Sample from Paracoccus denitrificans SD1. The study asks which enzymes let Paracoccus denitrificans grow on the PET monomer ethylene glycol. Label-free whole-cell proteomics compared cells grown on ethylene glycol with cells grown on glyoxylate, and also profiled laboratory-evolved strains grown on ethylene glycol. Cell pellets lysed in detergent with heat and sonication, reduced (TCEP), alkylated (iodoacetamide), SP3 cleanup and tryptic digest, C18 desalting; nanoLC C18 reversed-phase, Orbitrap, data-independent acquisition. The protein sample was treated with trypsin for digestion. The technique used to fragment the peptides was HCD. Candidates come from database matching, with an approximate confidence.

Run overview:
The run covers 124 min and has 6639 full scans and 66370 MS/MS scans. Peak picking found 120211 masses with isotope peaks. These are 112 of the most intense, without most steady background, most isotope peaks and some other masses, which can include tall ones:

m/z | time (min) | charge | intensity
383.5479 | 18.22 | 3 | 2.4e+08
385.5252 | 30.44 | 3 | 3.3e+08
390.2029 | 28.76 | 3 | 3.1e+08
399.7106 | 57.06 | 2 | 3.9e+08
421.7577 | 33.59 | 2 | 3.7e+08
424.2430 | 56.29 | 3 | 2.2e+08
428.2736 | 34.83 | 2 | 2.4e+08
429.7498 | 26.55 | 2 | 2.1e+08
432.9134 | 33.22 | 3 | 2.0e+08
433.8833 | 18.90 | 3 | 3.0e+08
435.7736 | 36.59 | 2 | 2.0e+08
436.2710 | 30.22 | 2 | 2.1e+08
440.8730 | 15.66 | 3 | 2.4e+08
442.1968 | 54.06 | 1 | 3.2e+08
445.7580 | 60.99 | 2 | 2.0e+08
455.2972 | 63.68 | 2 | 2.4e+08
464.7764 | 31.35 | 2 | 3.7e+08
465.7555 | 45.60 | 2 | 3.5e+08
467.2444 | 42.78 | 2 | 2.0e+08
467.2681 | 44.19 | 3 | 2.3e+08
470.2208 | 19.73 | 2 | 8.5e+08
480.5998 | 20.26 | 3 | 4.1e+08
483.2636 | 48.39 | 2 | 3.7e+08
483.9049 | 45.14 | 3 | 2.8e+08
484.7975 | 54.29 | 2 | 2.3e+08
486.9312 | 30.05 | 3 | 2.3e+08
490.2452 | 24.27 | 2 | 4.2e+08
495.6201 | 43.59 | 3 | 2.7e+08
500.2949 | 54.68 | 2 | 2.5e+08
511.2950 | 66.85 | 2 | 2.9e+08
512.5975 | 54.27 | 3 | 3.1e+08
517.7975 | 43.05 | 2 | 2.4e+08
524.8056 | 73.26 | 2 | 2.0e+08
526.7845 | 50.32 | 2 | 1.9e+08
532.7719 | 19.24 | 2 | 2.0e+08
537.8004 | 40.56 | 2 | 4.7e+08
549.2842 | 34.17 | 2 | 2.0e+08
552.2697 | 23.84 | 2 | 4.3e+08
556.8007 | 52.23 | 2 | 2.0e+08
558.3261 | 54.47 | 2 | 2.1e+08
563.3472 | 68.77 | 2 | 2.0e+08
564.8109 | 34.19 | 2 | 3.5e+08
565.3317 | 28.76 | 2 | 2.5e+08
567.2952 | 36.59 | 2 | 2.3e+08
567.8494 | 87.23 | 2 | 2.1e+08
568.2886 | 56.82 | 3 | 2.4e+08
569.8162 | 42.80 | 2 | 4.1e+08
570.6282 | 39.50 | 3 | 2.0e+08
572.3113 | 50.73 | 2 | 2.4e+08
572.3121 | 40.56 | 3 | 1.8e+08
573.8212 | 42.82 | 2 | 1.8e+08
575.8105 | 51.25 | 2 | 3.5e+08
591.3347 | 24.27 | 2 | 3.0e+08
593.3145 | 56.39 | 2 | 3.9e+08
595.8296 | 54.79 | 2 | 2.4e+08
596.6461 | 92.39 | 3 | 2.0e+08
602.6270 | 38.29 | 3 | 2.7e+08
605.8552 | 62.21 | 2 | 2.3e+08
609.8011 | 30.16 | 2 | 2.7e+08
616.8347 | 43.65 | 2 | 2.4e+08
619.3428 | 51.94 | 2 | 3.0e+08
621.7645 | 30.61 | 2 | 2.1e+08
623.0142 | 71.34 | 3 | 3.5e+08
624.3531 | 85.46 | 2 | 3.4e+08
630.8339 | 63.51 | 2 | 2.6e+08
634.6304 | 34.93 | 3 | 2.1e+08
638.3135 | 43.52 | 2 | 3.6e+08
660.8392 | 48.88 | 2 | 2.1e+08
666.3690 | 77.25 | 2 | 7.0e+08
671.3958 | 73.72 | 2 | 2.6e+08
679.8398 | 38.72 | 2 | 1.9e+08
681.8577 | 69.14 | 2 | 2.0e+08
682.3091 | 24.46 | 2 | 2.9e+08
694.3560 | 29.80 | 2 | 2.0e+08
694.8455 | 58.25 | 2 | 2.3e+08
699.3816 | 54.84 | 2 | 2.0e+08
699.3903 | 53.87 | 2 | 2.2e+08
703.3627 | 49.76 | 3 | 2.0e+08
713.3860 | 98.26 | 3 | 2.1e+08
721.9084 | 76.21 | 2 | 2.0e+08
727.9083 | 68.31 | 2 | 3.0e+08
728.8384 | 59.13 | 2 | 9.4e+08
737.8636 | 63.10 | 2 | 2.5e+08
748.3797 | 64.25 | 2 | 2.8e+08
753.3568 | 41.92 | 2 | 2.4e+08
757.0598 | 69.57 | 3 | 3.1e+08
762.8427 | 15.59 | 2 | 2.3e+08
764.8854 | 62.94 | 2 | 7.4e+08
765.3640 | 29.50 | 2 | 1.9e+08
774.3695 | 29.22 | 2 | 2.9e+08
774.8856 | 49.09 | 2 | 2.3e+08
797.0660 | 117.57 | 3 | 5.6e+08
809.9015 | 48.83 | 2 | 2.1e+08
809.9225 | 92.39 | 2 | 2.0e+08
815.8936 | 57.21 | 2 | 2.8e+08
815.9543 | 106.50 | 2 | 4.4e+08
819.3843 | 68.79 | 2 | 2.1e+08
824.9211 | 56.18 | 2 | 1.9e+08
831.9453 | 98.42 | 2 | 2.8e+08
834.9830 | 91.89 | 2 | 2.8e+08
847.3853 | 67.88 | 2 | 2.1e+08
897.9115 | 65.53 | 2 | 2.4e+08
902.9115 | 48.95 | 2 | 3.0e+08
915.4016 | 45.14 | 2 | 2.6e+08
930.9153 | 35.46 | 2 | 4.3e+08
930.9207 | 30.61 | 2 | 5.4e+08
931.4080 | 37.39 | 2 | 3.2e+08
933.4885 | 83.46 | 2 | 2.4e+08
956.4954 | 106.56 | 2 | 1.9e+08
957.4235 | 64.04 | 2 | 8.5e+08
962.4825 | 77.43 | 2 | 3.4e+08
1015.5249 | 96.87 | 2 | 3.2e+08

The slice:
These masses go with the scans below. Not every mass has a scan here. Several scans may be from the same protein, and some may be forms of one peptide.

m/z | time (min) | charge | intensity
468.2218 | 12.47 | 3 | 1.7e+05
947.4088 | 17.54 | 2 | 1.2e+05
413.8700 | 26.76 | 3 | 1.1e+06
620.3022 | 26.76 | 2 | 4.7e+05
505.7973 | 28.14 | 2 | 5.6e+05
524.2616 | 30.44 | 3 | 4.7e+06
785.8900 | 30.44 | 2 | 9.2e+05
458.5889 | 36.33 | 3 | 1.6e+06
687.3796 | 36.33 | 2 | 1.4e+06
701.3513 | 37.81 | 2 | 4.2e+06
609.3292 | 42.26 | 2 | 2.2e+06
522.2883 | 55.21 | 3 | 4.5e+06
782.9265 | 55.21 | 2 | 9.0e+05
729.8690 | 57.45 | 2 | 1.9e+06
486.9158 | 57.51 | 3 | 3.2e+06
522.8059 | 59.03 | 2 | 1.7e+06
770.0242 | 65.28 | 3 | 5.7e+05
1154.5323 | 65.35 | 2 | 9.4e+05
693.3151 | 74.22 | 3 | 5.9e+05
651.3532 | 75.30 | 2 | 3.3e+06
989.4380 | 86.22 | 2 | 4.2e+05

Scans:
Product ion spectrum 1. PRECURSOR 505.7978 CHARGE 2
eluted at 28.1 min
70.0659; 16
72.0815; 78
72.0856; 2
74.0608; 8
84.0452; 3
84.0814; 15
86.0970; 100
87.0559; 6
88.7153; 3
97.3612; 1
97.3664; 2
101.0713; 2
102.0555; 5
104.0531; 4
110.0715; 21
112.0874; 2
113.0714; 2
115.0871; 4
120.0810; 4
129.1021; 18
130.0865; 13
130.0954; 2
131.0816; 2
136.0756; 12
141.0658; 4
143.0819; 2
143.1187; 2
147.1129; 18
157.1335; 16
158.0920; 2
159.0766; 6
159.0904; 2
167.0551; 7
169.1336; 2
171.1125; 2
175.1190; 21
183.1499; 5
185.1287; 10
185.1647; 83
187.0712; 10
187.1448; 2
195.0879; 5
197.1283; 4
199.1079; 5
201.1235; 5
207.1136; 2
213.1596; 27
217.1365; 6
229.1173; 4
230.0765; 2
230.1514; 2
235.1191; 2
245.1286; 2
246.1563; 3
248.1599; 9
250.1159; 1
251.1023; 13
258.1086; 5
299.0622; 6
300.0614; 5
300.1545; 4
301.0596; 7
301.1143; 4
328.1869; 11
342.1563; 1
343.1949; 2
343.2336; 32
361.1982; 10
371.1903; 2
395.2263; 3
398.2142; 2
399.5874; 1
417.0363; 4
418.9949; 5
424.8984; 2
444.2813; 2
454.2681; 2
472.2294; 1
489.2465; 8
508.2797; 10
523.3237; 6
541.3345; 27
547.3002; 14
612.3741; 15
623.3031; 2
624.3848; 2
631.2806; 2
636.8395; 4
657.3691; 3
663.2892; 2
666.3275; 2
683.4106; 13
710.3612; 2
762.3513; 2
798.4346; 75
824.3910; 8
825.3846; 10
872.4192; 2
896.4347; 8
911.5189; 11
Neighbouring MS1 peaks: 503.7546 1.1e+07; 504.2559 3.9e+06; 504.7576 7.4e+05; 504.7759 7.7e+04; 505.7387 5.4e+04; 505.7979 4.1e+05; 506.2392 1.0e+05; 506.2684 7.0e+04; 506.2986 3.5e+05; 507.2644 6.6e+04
What it could be:
  VLDAAPTPVK - almost certain
Fragment annotation: 70.0659 is P immonium; 72.0815 is V immonium; 74.0608 is T immonium; 84.0814 is K-NH3 immonium; 86.0970 is L/I immonium; 115.0871 is internal AA-CO; 129.1021 is y1-H2O; 130.0865 is y1-NH3; 143.0819 is internal AA; 147.1129 is y1; 159.0766 is internal DA-CO; 169.1336 is internal PV-CO; 171.1125 is internal PT-CO; 185.1647 is a2; 187.0712 is internal DA; 197.1283 is internal PV; 199.1079 is internal PT; 201.1235 is internal LD-CO; 213.1596 is b2; 229.1173 is internal LD; 258.1086 is internal DAA; 300.1545 is internal LDA; 328.1869 is b3; 343.2336 is y3; 371.1903 is internal LDAA; 395.2263 is internal PTPV; 444.2813 is y4; 523.3237 is y5-H2O; 541.3345 is y5; 612.3741 is y6; 683.4106 is y7; 798.4346 is y8; 911.5189 is y9

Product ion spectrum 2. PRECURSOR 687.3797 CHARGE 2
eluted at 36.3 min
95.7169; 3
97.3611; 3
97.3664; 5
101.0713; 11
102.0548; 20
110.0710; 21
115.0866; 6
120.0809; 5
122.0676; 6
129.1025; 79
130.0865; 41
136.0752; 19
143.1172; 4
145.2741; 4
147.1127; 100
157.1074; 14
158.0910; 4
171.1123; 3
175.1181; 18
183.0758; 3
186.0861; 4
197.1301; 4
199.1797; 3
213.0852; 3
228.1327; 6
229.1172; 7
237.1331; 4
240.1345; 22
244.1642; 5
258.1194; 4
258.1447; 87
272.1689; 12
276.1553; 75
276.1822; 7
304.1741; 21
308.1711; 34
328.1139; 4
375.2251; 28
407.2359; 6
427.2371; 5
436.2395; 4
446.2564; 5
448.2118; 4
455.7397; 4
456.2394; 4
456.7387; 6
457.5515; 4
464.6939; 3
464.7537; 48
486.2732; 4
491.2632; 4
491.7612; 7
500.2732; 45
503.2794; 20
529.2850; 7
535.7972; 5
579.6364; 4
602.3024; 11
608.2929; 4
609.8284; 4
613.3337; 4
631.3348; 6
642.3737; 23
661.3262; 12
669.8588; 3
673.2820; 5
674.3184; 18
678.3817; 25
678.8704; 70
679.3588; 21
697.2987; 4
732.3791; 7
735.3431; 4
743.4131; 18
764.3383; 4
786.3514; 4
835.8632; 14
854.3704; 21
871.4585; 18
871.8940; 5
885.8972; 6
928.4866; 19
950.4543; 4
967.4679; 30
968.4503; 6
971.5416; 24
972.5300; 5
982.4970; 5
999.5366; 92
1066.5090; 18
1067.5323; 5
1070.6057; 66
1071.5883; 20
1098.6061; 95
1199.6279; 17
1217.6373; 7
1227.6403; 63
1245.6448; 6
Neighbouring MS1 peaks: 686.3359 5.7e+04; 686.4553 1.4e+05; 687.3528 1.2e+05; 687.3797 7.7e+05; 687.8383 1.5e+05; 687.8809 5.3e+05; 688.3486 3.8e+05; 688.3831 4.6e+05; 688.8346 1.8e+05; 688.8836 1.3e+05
What it could be:
  RFPQLTQGAVEK - almost certain
Fragment annotation: 101.0713 is Q immonium; 102.0548 is E immonium; 120.0809 is F immonium; 129.1025 is y1-H2O; 130.0865 is y1-NH3; 143.1172 is internal AV-CO; 147.1127 is y1; 158.0910 is internal QG-CO; 171.1123 is internal AV; 186.0861 is internal QG; 228.1327 is internal GAV; 229.1172 is internal VE; 258.1447 is y2-H2O; 276.1553 is y2; 276.1822 is a2; 304.1741 is b2; 375.2251 is y3; 427.2371 is b7-H2O^2+; 436.2395 is b7^2+; 446.2564 is y4; 455.7397 is b8-H2O^2+; 456.2394 is b8-NH3^2+; 464.7537 is b8^2+; 491.2632 is b9-H2O^2+; 491.7612 is b9-NH3^2+; 500.2732 is b9^2+; 503.2794 is y5; 529.2850 is b4; 535.7972 is y10^2+; 613.3337 is y6-H2O; 631.3348 is y6; 642.3737 is b5; 678.3817 is p-H2O^2+; 678.8704 is p-NH3^2+; 732.3791 is y7; 743.4131 is b6; 871.4585 is b7; 928.4866 is b8; 971.5416 is a9; 982.4970 is b9-NH3; 999.5366 is b9; 1070.6057 is a10; 1098.6061 is b10; 1199.6279 is y11-H2O; 1217.6373 is y11; 1227.6403 is b11

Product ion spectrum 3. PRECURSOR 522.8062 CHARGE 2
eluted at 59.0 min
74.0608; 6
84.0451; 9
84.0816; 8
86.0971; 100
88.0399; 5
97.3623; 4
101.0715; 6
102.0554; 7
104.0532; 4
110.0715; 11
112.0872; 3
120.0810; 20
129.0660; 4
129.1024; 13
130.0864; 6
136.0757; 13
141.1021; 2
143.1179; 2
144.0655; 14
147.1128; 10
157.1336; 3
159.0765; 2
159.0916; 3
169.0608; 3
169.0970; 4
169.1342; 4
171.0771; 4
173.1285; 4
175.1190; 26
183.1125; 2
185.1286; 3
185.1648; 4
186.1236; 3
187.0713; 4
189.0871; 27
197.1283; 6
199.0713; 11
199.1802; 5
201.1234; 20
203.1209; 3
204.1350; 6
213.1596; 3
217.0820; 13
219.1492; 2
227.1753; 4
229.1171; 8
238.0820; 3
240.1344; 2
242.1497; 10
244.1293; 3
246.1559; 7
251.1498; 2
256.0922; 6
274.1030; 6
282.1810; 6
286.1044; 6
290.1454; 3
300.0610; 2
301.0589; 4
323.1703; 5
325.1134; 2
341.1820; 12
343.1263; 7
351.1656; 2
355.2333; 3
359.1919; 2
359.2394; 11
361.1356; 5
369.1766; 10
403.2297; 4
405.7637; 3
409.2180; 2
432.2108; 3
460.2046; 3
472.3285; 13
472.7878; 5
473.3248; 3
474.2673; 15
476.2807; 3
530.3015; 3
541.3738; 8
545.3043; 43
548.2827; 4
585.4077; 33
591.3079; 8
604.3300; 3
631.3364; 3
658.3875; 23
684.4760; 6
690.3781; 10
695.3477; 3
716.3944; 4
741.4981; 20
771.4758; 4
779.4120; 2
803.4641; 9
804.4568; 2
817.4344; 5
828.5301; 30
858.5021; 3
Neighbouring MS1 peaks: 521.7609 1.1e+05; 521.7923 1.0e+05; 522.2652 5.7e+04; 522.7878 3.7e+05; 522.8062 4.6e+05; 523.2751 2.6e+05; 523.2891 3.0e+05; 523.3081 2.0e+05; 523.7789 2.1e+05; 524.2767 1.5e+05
What it could be:
  DTSGVLLLAR - almost certain
Fragment annotation: 74.0608 is T immonium; 86.0971 is L/I immonium; 88.0399 is a1; 112.0872 is R-NH3 immonium; 175.1190 is y1; 189.0871 is a2; 199.0713 is b2-H2O; 217.0820 is b2; 244.1293 is internal SGV; 246.1559 is y2; 286.1044 is b3-H2O; 343.1263 is b4-H2O; 359.2394 is y3; 361.1356 is b4; 405.7637 is y8-H2O^2+; 432.2108 is a5; 460.2046 is b5; 472.3285 is y4; 585.4077 is y5; 684.4760 is y6; 741.4981 is y7; 828.5301 is y8
Probable co-eluting peptide: EGSLLAAIDR [z=2] - 187.0713 is b2; 274.1030 is b3; 290.1454 is y2; 403.2297 is y3; 474.2673 is y4; 545.3043 is y5; 658.3875 is y6; 771.4758 is y7; 858.5021 is y8

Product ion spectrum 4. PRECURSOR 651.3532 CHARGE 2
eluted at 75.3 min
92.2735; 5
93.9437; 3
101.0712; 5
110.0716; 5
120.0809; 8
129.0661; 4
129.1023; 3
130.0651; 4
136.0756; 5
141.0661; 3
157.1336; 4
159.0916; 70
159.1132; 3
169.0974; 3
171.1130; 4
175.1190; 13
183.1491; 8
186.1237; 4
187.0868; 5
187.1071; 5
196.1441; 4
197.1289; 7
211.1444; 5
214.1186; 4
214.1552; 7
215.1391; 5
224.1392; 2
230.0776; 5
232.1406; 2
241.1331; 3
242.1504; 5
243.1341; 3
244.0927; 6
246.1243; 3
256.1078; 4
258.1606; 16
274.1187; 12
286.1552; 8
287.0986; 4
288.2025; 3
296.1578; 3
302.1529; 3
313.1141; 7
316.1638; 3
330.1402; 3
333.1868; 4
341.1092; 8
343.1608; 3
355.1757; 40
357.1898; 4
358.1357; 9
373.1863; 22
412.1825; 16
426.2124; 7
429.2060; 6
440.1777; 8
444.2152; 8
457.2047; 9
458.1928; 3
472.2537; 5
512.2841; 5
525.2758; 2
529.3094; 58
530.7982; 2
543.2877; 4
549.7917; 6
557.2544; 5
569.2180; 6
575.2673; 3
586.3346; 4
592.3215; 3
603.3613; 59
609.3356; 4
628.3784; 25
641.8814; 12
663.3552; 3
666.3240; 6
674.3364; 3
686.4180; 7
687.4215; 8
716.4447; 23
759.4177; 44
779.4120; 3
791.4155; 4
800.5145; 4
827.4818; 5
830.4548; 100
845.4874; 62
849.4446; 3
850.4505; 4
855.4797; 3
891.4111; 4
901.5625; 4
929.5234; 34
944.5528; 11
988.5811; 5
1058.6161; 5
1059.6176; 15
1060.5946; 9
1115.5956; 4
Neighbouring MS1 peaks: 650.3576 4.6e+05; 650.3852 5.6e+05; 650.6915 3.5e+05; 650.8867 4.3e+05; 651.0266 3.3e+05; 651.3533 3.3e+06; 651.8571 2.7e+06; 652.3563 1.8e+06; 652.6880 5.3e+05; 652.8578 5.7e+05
What it could be:
  VSWVAMVPVTGR - almost certain
Fragment annotation: 159.0916 is W immonium; 159.1132 is a2; 169.0974 is b2-H2O; 171.1130 is internal VA; 175.1190 is y1; 187.1071 is b2; 197.1289 is internal VP; 232.1406 is y2; 246.1243 is internal SW-CO; 256.1078 is internal SW-H2O; 258.1606 is internal WV-CO; 274.1187 is internal SW; 286.1552 is internal WV; 302.1529 is internal VAM; 316.1638 is y3-NH3; 333.1868 is y3; 355.1757 is b3-H2O; 357.1898 is internal WVA; 373.1863 is b3; 472.2537 is b4; 512.2841 is y5-NH3; 525.2758 is b5-H2O; 529.3094 is y5; 543.2877 is b5; 549.7917 is y10-NH3^2+; 628.3784 is y6; 674.3364 is b6; 759.4177 is y7; 830.4548 is y8; 929.5234 is y9; 1115.5956 is y10
Probable co-eluting peptide: AGDNVEIPAFLR [z=2] - 129.0661 is b2; 244.0927 is b3; 288.2025 is y2; 358.1357 is b4; 457.2047 is b5; 603.3613 is y5; 716.4447 is y6; 845.4874 is y7; 944.5528 is y8

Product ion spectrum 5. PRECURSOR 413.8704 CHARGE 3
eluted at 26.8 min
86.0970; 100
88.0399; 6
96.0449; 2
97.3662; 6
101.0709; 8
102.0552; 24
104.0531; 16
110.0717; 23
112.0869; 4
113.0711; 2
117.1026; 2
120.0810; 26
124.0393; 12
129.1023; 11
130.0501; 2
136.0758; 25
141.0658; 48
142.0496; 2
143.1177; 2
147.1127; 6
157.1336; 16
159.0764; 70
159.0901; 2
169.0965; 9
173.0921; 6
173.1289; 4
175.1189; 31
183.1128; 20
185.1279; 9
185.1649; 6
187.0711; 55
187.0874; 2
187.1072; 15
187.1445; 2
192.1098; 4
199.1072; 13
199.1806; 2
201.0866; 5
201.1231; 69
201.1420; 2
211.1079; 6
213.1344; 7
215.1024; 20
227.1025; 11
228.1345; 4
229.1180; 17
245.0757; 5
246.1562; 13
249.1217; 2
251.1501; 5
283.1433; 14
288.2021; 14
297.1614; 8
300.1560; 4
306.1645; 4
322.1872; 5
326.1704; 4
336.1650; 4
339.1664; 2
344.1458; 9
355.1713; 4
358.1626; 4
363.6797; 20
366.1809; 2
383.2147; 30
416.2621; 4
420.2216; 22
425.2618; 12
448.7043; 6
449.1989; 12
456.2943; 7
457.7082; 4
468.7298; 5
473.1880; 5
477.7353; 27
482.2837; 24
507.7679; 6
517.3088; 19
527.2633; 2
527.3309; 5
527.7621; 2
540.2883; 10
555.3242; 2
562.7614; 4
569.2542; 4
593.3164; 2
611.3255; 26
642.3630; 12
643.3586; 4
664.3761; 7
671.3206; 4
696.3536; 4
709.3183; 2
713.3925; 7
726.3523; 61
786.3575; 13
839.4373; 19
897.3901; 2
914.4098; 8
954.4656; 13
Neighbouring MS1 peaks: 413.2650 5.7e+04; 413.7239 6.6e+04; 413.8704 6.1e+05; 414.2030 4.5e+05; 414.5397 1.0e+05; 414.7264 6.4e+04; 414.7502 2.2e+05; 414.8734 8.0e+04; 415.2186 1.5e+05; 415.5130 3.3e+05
What it could be:
  GEVDLDEVHAR - almost certain
Fragment annotation: 86.0970 is L/I immonium; 88.0399 is D immonium; 102.0552 is E immonium; 110.0717 is H immonium; 112.0869 is R-NH3 immonium; 159.0764 is a2; 175.1189 is y1; 187.0711 is b2; 187.1072 is internal VD-CO; 192.1098 is y3^2+; 201.1231 is internal EV-CO; 211.1079 is internal EV-H2O; 215.1024 is internal VD; 229.1180 is internal EV; 245.0757 is internal DE; 246.1562 is y2; 297.1614 is y5-H2O^2+; 306.1645 is y5^2+; 344.1458 is internal EVD; 358.1626 is internal LDE; 363.6797 is y6^2+; 383.2147 is y3; 420.2216 is y7^2+; 468.7298 is y8-H2O^2+; 473.1880 is internal DLDE; 477.7353 is y8^2+; 482.2837 is y4; 593.3164 is y5-H2O; 611.3255 is y5; 726.3523 is y6; 839.4373 is y7; 954.4656 is y8

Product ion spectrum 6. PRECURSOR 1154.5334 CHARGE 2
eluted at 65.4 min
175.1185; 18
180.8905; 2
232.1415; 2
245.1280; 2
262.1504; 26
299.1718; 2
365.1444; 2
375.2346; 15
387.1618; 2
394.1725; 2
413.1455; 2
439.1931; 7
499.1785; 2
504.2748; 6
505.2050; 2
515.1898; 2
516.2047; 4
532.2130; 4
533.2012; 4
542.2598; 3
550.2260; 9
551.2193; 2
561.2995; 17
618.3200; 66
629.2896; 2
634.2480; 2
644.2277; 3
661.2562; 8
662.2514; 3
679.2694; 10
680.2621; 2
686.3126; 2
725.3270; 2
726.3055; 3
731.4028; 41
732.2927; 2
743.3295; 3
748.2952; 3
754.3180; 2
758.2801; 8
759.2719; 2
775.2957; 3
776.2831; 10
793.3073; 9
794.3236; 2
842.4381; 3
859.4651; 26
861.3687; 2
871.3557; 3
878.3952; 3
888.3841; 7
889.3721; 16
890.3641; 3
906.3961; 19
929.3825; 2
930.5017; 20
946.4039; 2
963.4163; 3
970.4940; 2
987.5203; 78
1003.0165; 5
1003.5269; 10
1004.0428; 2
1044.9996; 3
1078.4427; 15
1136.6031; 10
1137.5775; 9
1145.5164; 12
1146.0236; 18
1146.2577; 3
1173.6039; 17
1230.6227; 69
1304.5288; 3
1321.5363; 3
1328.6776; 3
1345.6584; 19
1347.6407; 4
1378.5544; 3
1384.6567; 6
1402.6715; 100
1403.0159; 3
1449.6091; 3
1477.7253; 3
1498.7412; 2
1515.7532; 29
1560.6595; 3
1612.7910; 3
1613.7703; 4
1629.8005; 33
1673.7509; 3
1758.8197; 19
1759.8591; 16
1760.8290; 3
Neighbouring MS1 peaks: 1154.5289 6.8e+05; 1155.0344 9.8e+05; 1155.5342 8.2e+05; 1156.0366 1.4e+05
What it could be:
  YGGSGQENLGDGWGAQLGGEISR - almost certain
Fragment annotation: 175.1185 is y1; 245.1280 is y2-NH3; 262.1504 is y2; 299.1718 is internal QLG; 365.1444 is b4; 375.2346 is y3; 504.2748 is y4; 532.2130 is b6-H2O; 533.2012 is b6-NH3; 550.2260 is b6; 561.2995 is y5; 618.3200 is y6; 661.2562 is b7-H2O; 679.2694 is b7; 731.4028 is y7; 775.2957 is b8-H2O; 776.2831 is b8-NH3; 793.3073 is b8; 842.4381 is y8-NH3; 859.4651 is y8; 878.3952 is a9; 888.3841 is b9-H2O; 889.3721 is b9-NH3; 906.3961 is b9; 930.5017 is y9; 963.4163 is b10; 970.4940 is y10-NH3; 987.5203 is y10; 1078.4427 is b11; 1145.5164 is p-H2O^2+; 1146.0236 is p-NH3^2+; 1173.6039 is y11; 1230.6227 is y12; 1304.5288 is b13-NH3; 1321.5363 is b13; 1345.6584 is y13; 1378.5544 is b14; 1384.6567 is y14-H2O; 1402.6715 is y14; 1449.6091 is b15; 1498.7412 is y15-NH3; 1515.7532 is y15; 1629.8005 is y16; 1758.8197 is y17

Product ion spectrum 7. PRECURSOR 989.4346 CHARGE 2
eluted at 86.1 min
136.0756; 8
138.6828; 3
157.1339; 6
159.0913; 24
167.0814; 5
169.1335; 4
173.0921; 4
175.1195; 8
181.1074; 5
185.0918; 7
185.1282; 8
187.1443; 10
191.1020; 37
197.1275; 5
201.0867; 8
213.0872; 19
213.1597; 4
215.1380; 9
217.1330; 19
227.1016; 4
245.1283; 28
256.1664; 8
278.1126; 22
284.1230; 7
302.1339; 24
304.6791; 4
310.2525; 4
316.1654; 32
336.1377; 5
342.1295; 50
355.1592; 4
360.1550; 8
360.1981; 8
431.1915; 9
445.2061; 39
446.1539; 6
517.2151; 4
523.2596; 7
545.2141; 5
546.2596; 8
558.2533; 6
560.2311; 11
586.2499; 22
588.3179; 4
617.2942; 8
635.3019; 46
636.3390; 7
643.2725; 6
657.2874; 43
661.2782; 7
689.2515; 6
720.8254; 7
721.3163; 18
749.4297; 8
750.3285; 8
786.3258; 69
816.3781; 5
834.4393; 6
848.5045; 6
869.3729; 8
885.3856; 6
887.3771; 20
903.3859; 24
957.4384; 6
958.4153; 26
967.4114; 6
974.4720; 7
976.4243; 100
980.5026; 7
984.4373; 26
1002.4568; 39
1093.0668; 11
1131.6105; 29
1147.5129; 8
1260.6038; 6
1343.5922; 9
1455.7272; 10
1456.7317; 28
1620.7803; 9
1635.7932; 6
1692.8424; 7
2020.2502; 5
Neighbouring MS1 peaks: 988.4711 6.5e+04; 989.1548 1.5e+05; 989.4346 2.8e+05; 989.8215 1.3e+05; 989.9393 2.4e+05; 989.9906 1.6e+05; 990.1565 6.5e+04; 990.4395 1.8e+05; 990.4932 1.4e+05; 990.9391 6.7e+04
What it could be:
  TLGWSENDVPEDPFAETA - highly likely
Fragment annotation: 159.0913 is W immonium; 173.0921 is y2-H2O; 187.1443 is a2; 191.1020 is y2; 197.1275 is b2-H2O; 215.1380 is b2; 302.1339 is y3-H2O; 316.1654 is internal PFA; 342.1295 is internal PED; 360.1550 is internal DPF; 431.1915 is internal DPFA; 445.2061 is internal PFAE; 446.1539 is internal SEND; 586.2499 is internal PEDPF; 617.2942 is y6-H2O; 635.3019 is y6; 657.2874 is internal PEDPFA; 750.3285 is y7; 903.3859 is b8; 958.4153 is y9-H2O; 976.4243 is y9; 984.4373 is b9-H2O; 1002.4568 is b9

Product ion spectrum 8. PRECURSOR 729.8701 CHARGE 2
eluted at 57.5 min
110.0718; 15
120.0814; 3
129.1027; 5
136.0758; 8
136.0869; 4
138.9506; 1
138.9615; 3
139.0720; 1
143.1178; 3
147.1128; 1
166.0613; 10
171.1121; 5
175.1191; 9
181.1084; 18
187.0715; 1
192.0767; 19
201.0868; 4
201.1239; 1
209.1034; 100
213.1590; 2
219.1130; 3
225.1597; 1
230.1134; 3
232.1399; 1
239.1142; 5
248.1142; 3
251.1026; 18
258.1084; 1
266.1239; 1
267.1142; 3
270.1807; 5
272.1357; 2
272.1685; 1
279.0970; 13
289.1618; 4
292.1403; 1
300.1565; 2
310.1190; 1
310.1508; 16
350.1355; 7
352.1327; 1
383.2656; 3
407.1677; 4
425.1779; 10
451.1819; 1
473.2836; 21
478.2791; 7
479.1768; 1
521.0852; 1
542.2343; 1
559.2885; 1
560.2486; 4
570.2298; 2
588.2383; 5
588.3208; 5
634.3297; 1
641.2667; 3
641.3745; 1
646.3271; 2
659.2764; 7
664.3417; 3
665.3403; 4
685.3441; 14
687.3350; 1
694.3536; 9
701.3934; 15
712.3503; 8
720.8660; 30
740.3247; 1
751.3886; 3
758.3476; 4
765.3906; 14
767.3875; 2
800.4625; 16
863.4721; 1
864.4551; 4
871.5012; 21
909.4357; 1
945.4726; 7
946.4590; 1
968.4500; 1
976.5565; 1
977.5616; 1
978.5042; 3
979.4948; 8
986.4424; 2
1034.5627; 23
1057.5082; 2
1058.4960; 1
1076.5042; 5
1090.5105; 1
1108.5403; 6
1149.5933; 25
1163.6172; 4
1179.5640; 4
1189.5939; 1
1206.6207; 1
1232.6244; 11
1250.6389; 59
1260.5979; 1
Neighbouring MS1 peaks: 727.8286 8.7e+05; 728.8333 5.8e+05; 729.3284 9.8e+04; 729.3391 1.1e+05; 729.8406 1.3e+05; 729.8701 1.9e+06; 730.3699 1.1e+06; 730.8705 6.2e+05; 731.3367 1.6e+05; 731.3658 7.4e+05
What it could be:
  AHTDYAVLDALGGR - almost certain
Fragment annotation: 110.0718 is H immonium; 136.0758 is Y immonium; 143.1178 is internal AV-CO; 171.1121 is internal AV; 175.1191 is y1; 181.1084 is a2; 187.0715 is internal DA; 209.1034 is b2; 213.1590 is internal VL; 232.1399 is y2; 239.1142 is internal HT; 251.1026 is internal DY-CO; 272.1357 is y3-NH3; 279.0970 is internal DY; 289.1618 is y3; 292.1403 is b3-H2O; 300.1565 is internal LDA; 310.1508 is b3; 350.1355 is internal DYA; 407.1677 is b4-H2O; 425.1779 is b4; 451.1819 is internal TDYA; 473.2836 is y5; 560.2486 is a5; 570.2298 is b5-H2O; 588.2383 is b5; 641.2667 is b6-H2O; 659.2764 is b6; 685.3441 is y13-H2O^2+; 694.3536 is y13^2+; 701.3934 is y7; 720.8660 is p-H2O^2+; 758.3476 is b7; 800.4625 is y8; 871.5012 is y9; 968.4500 is b9-H2O; 1034.5627 is y10; 1149.5933 is y11; 1232.6244 is y12-H2O; 1250.6389 is y12

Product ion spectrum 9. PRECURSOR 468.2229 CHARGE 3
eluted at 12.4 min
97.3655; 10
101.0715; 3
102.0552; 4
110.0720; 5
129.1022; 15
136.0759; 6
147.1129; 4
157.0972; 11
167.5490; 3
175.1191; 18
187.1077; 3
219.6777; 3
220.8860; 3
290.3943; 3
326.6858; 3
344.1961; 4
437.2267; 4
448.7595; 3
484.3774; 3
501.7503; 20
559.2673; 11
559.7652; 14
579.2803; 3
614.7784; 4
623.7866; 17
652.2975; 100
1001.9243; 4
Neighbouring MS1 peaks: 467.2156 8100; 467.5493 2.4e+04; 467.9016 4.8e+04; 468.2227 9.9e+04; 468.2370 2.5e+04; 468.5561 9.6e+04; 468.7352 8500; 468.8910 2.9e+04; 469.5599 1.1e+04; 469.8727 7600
What it could be:
  VGEDEGEQRIDR - almost certain
Fragment annotation: 101.0715 is Q immonium; 102.0552 is E immonium; 129.1022 is a2; 157.0972 is b2; 175.1191 is y1; 344.1961 is y5^2+; 437.2267 is y7^2+; 501.7503 is y8^2+; 559.2673 is y9^2+; 559.7652 is y9^2+ isotope; 614.7784 is b11^2+; 623.7866 is y10^2+; 652.2975 is y11^2+

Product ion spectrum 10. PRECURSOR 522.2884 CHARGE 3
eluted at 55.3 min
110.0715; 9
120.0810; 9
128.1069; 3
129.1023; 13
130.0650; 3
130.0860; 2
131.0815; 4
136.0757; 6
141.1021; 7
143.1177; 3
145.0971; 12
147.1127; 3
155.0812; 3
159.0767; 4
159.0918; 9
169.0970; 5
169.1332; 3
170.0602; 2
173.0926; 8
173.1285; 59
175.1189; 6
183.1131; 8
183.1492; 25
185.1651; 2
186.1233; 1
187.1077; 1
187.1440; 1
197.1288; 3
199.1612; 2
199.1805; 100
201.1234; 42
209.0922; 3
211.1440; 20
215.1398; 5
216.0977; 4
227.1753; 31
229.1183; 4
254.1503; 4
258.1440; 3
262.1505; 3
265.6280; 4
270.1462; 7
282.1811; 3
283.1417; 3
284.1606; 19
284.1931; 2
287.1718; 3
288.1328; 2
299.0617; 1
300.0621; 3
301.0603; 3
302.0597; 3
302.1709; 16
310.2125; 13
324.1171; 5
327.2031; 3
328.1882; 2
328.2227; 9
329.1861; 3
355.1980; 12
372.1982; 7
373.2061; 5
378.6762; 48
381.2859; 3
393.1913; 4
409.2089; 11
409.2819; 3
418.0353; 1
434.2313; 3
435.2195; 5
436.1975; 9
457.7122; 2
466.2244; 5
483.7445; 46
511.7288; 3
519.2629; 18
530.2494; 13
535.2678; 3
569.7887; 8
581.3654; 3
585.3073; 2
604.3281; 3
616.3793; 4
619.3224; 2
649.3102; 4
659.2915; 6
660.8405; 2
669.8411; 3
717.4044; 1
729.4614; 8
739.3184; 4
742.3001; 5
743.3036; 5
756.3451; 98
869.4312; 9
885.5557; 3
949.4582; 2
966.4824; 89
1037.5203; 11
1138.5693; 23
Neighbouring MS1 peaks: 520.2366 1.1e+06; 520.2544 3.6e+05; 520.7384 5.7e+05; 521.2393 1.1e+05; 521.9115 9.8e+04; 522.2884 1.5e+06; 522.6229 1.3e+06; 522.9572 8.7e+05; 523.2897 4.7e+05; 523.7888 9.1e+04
What it could be:
  LITVTAPLPEHMSR - almost certain
Fragment annotation: 110.0715 is H immonium; 141.1021 is internal AP-CO; 145.0971 is internal TA-CO; 155.0812 is internal TA-H2O; 169.0970 is internal AP; 173.0926 is internal TA; 173.1285 is internal TV-CO; 175.1189 is y1; 183.1131 is internal TV-H2O; 183.1492 is internal PL-CO; 187.1440 is internal IT-CO; 197.1288 is internal IT-H2O; 199.1805 is a2; 201.1234 is internal TV; 211.1440 is internal PL; 215.1398 is internal IT; 227.1753 is b2; 262.1505 is y2; 265.6280 is y4^2+; 270.1462 is internal TAP; 282.1811 is internal APL; 284.1606 is internal TVT-H2O; 302.1709 is internal TVT; 310.2125 is b3-H2O; 328.2227 is b3; 373.2061 is internal TVTA; 378.6762 is y6^2+; 393.1913 is y3; 409.2819 is b4-H2O; 435.2195 is y7^2+; 483.7445 is y8^2+; 519.2629 is y9^2+; 530.2494 is y4; 569.7887 is y10^2+; 581.3654 is b6-H2O; 619.3224 is y11^2+; 659.2915 is y5; 660.8405 is y12-H2O^2+; 669.8411 is y12^2+; 739.3184 is y6-NH3; 756.3451 is y6; 869.4312 is y7; 949.4582 is y8-NH3; 966.4824 is y8; 1037.5203 is y9; 1138.5693 is y10

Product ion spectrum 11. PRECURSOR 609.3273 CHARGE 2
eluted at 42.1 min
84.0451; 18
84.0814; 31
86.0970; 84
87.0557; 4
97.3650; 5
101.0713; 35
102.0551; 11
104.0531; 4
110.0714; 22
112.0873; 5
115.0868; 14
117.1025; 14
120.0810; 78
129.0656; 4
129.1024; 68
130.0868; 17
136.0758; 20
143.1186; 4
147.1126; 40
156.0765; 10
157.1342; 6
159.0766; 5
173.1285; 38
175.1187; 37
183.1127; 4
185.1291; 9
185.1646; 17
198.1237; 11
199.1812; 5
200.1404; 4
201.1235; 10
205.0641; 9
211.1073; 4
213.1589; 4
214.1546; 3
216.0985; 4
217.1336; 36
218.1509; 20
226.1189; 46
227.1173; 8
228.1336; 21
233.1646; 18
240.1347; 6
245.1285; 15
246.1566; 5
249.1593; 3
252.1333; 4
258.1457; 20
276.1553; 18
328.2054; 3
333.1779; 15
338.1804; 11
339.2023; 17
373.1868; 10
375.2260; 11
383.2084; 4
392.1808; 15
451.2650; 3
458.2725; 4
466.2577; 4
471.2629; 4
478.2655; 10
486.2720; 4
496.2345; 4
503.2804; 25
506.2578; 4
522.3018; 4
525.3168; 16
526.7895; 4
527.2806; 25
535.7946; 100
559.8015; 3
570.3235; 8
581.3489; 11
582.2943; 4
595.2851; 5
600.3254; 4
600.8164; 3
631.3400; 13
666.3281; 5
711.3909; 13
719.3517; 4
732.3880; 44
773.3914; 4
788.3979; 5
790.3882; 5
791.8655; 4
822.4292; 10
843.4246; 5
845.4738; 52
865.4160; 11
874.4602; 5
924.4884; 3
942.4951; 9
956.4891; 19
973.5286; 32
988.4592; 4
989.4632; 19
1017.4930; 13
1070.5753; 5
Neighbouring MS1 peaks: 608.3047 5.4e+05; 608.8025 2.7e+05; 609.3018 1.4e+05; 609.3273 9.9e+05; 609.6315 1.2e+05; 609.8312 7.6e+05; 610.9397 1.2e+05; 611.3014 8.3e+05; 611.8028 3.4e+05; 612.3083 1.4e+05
Compared with scan 2, the neutral mass is about 156.10 Da lighter. Shared peaks include scan 2's y1, y2, y3, y5, y6, y7 and y10^2+. Shifted by that mass: scan 2's b4 to 373.1868 (b3 here), b5 to 486.2720 (b4 here), b9 to 843.4246 (b8 here), b10 to 942.4951 (b9 here).
What it could be:
  FPQLTQGAVEK - almost certain
Fragment annotation: 84.0451 is E-H2O immonium; 84.0814 is K-NH3 immonium; 86.0970 is L/I immonium; 101.0713 is Q immonium; 102.0551 is E immonium; 120.0810 is F immonium; 129.0656 is internal GA; 129.1024 is y1-H2O; 130.0868 is y1-NH3; 147.1126 is y1; 198.1237 is internal PQ-CO; 217.1336 is a2; 226.1189 is internal PQ; 227.1173 is b2-H2O; 228.1336 is internal GAV; 245.1285 is b2; 258.1457 is y2-H2O; 276.1553 is y2; 339.2023 is internal PQL; 373.1868 is b3; 375.2260 is y3; 458.2725 is a4; 478.2655 is y9-H2O^2+; 486.2720 is b4; 503.2804 is y5; 526.7895 is y10-H2O^2+; 527.2806 is y10-NH3^2+; 535.7946 is y10^2+; 600.3254 is p-H2O^2+; 600.8164 is p-NH3^2+; 631.3400 is y6; 732.3880 is y7; 843.4246 is b8; 845.4738 is y8; 924.4884 is b9-H2O; 942.4951 is b9; 973.5286 is y9; 1070.5753 is y10

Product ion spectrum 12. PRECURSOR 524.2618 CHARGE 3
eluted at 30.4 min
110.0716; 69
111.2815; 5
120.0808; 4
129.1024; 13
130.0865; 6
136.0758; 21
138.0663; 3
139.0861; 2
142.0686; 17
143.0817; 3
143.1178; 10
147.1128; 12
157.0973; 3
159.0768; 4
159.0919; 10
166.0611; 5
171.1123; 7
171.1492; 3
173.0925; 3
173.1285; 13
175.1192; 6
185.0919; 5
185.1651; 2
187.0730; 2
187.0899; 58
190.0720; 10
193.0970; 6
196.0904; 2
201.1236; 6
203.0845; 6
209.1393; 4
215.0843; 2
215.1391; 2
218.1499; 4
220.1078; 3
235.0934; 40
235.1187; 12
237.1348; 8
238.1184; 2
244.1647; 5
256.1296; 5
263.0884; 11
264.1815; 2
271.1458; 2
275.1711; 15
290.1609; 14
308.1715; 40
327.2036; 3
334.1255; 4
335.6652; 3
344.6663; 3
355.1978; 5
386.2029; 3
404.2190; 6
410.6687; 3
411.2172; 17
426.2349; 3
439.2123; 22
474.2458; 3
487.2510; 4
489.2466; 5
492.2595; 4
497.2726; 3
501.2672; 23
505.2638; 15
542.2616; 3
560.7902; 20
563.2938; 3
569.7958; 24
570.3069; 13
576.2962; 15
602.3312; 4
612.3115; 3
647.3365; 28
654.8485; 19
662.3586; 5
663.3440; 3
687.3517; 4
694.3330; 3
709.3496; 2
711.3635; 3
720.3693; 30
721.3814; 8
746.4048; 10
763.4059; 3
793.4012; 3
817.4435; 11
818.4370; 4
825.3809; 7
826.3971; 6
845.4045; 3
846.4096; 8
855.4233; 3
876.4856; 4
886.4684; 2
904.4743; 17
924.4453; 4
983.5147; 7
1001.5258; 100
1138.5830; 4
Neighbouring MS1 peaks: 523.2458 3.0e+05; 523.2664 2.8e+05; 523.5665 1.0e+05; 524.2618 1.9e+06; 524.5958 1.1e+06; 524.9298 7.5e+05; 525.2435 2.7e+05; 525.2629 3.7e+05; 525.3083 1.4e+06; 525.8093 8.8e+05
What it could be:
  MMAVHPSAVAATEGAK - almost certain
Fragment annotation: 110.0716 is H immonium; 129.1024 is y1-H2O; 130.0865 is y1-NH3; 143.0817 is internal AA; 143.1178 is internal AV-CO; 147.1128 is y1; 157.0973 is internal PS-CO; 159.0768 is internal SA; 171.1123 is internal AV; 173.0925 is internal AT; 185.0919 is internal PS; 187.0730 is internal EG; 201.1236 is y2-NH3; 203.0845 is internal MA; 209.1393 is internal VH-CO; 218.1499 is y2; 235.0934 is a2; 235.1187 is internal HP; 237.1348 is internal VH; 238.1184 is internal PSA-H2O; 256.1296 is internal PSA; 263.0884 is b2; 275.1711 is y3; 308.1715 is internal AVH; 334.1255 is b3; 355.1978 is internal PSAV; 386.2029 is y4-H2O; 426.2349 is internal PSAVA; 439.2123 is internal MAVH; 487.2510 is y5-H2O; 492.2595 is y11-H2O^2+; 497.2726 is internal PSAVAA; 501.2672 is y11^2+; 505.2638 is y5; 560.7902 is y12-H2O^2+; 569.7958 is y12^2+; 576.2962 is y6; 647.3365 is y7; 654.8485 is y14^2+; 711.3635 is y15-H2O^2+; 720.3693 is y15^2+; 746.4048 is y8; 817.4435 is y9; 825.3809 is b8; 886.4684 is y10-H2O; 904.4743 is y10; 924.4453 is b9; 983.5147 is y11-H2O; 1001.5258 is y11; 1138.5830 is y12

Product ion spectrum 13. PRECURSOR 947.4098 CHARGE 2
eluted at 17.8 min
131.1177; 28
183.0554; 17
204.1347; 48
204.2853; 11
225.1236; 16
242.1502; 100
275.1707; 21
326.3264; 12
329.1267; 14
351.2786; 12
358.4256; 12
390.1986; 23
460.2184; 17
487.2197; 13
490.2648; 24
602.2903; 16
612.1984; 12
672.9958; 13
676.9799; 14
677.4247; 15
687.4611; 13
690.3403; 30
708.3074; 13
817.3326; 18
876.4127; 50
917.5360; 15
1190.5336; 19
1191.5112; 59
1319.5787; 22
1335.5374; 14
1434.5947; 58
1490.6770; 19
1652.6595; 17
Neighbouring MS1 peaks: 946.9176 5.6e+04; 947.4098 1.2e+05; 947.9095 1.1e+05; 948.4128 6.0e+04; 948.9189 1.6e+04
What it could be:
  GFPGTWM[Oxidation]TESESMVYR - less likely
  GFPGTWMTESESM[Oxidation]VYR - less likely
These differ only in where the modification sits.
Fragment annotation (first sequence): 460.2184 is b5; 1434.5947 is y11

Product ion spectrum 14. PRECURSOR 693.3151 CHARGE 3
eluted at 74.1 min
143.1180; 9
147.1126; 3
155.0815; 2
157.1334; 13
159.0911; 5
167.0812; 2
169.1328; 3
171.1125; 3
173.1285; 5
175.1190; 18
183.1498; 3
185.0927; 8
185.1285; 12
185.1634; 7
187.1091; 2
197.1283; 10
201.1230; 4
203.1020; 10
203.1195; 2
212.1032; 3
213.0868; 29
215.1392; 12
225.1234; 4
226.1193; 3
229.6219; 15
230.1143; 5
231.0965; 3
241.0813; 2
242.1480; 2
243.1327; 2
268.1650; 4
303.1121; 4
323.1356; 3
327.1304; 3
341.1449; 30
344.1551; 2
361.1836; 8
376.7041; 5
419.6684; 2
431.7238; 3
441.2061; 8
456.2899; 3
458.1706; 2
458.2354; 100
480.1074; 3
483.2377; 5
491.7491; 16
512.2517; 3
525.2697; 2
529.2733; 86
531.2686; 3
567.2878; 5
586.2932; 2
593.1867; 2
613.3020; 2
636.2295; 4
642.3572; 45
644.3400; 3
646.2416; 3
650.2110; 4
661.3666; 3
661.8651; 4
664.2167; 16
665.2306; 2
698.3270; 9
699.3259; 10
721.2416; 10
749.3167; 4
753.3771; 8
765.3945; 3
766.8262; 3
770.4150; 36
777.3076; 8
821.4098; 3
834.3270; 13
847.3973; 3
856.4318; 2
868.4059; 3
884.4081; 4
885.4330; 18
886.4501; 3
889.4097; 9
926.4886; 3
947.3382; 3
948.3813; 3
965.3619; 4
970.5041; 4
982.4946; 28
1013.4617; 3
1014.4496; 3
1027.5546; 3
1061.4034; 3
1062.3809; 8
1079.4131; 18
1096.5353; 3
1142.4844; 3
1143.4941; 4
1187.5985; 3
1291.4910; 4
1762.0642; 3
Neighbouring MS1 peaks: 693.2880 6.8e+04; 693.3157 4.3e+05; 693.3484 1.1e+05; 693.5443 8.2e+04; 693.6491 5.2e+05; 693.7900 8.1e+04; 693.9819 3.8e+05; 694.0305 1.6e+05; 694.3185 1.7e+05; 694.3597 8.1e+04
What it could be: unknown

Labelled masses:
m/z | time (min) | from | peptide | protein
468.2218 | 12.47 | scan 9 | VGEDEGEQRIDR | Pseudouridine synthase (A1B058)
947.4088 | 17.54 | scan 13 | GFPGTWM[Oxidation]TESESMVYR (only a guess) | Sulfotransferase family protein (A1B361), if the peptide is right
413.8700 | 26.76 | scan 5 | GEVDLDEVHAR | Sulfotransferase family protein (A1B361)
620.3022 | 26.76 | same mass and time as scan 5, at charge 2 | GEVDLDEVHAR | Sulfotransferase family protein (A1B361)
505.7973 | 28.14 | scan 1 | VLDAAPTPVK | Sulfotransferase family protein (A1B361)
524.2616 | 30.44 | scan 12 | MMAVHPSAVAATEGAK | Pseudouridine synthase (A1B058)
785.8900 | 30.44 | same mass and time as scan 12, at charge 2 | MMAVHPSAVAATEGAK | Pseudouridine synthase (A1B058)
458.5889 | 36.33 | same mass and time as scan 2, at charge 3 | RFPQLTQGAVEK | Pseudouridine synthase (A1B058)
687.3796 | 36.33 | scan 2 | RFPQLTQGAVEK | Pseudouridine synthase (A1B058)
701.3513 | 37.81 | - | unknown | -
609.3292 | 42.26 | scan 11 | FPQLTQGAVEK | Pseudouridine synthase (A1B058)
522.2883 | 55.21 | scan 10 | LITVTAPLPEHMSR | Pseudouridine synthase (A1B058)
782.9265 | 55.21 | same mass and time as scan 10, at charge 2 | LITVTAPLPEHMSR | Pseudouridine synthase (A1B058)
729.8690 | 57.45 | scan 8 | AHTDYAVLDALGGR | Pseudouridine synthase (A1B058)
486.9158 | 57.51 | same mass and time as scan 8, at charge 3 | AHTDYAVLDALGGR | Pseudouridine synthase (A1B058)
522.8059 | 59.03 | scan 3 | DTSGVLLLAR | Pseudouridine synthase (A1B058)
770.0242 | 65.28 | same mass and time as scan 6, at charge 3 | YGGSGQENLGDGWGAQLGGEISR | Pseudouridine synthase (A1B058)
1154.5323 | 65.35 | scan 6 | YGGSGQENLGDGWGAQLGGEISR | Pseudouridine synthase (A1B058)
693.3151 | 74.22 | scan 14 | unknown | -
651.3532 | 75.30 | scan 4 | VSWVAMVPVTGR | Pseudouridine synthase (A1B058)
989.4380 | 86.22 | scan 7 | TLGWSENDVPEDPFAETA | Pseudouridine synthase (A1B058)

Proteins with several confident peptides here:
- Scans 1 and 5: 2 peptides of Sulfotransferase family protein (Pden_1858, A1B361). These scans cover residues 190-199 and 259-269 of its 272 residues. Scan 13 may belong here too.
- Scans 2, 3, 4, 6, 7, 8, 9, 10, 11 and 12: 10 peptides of Pseudouridine synthase (Pden_0790, A1B058). These scans cover residues 9-20, 25-36, 146-155, 210-225, 227-252, 273-295, 314-327 and 331-348 of its 348 residues.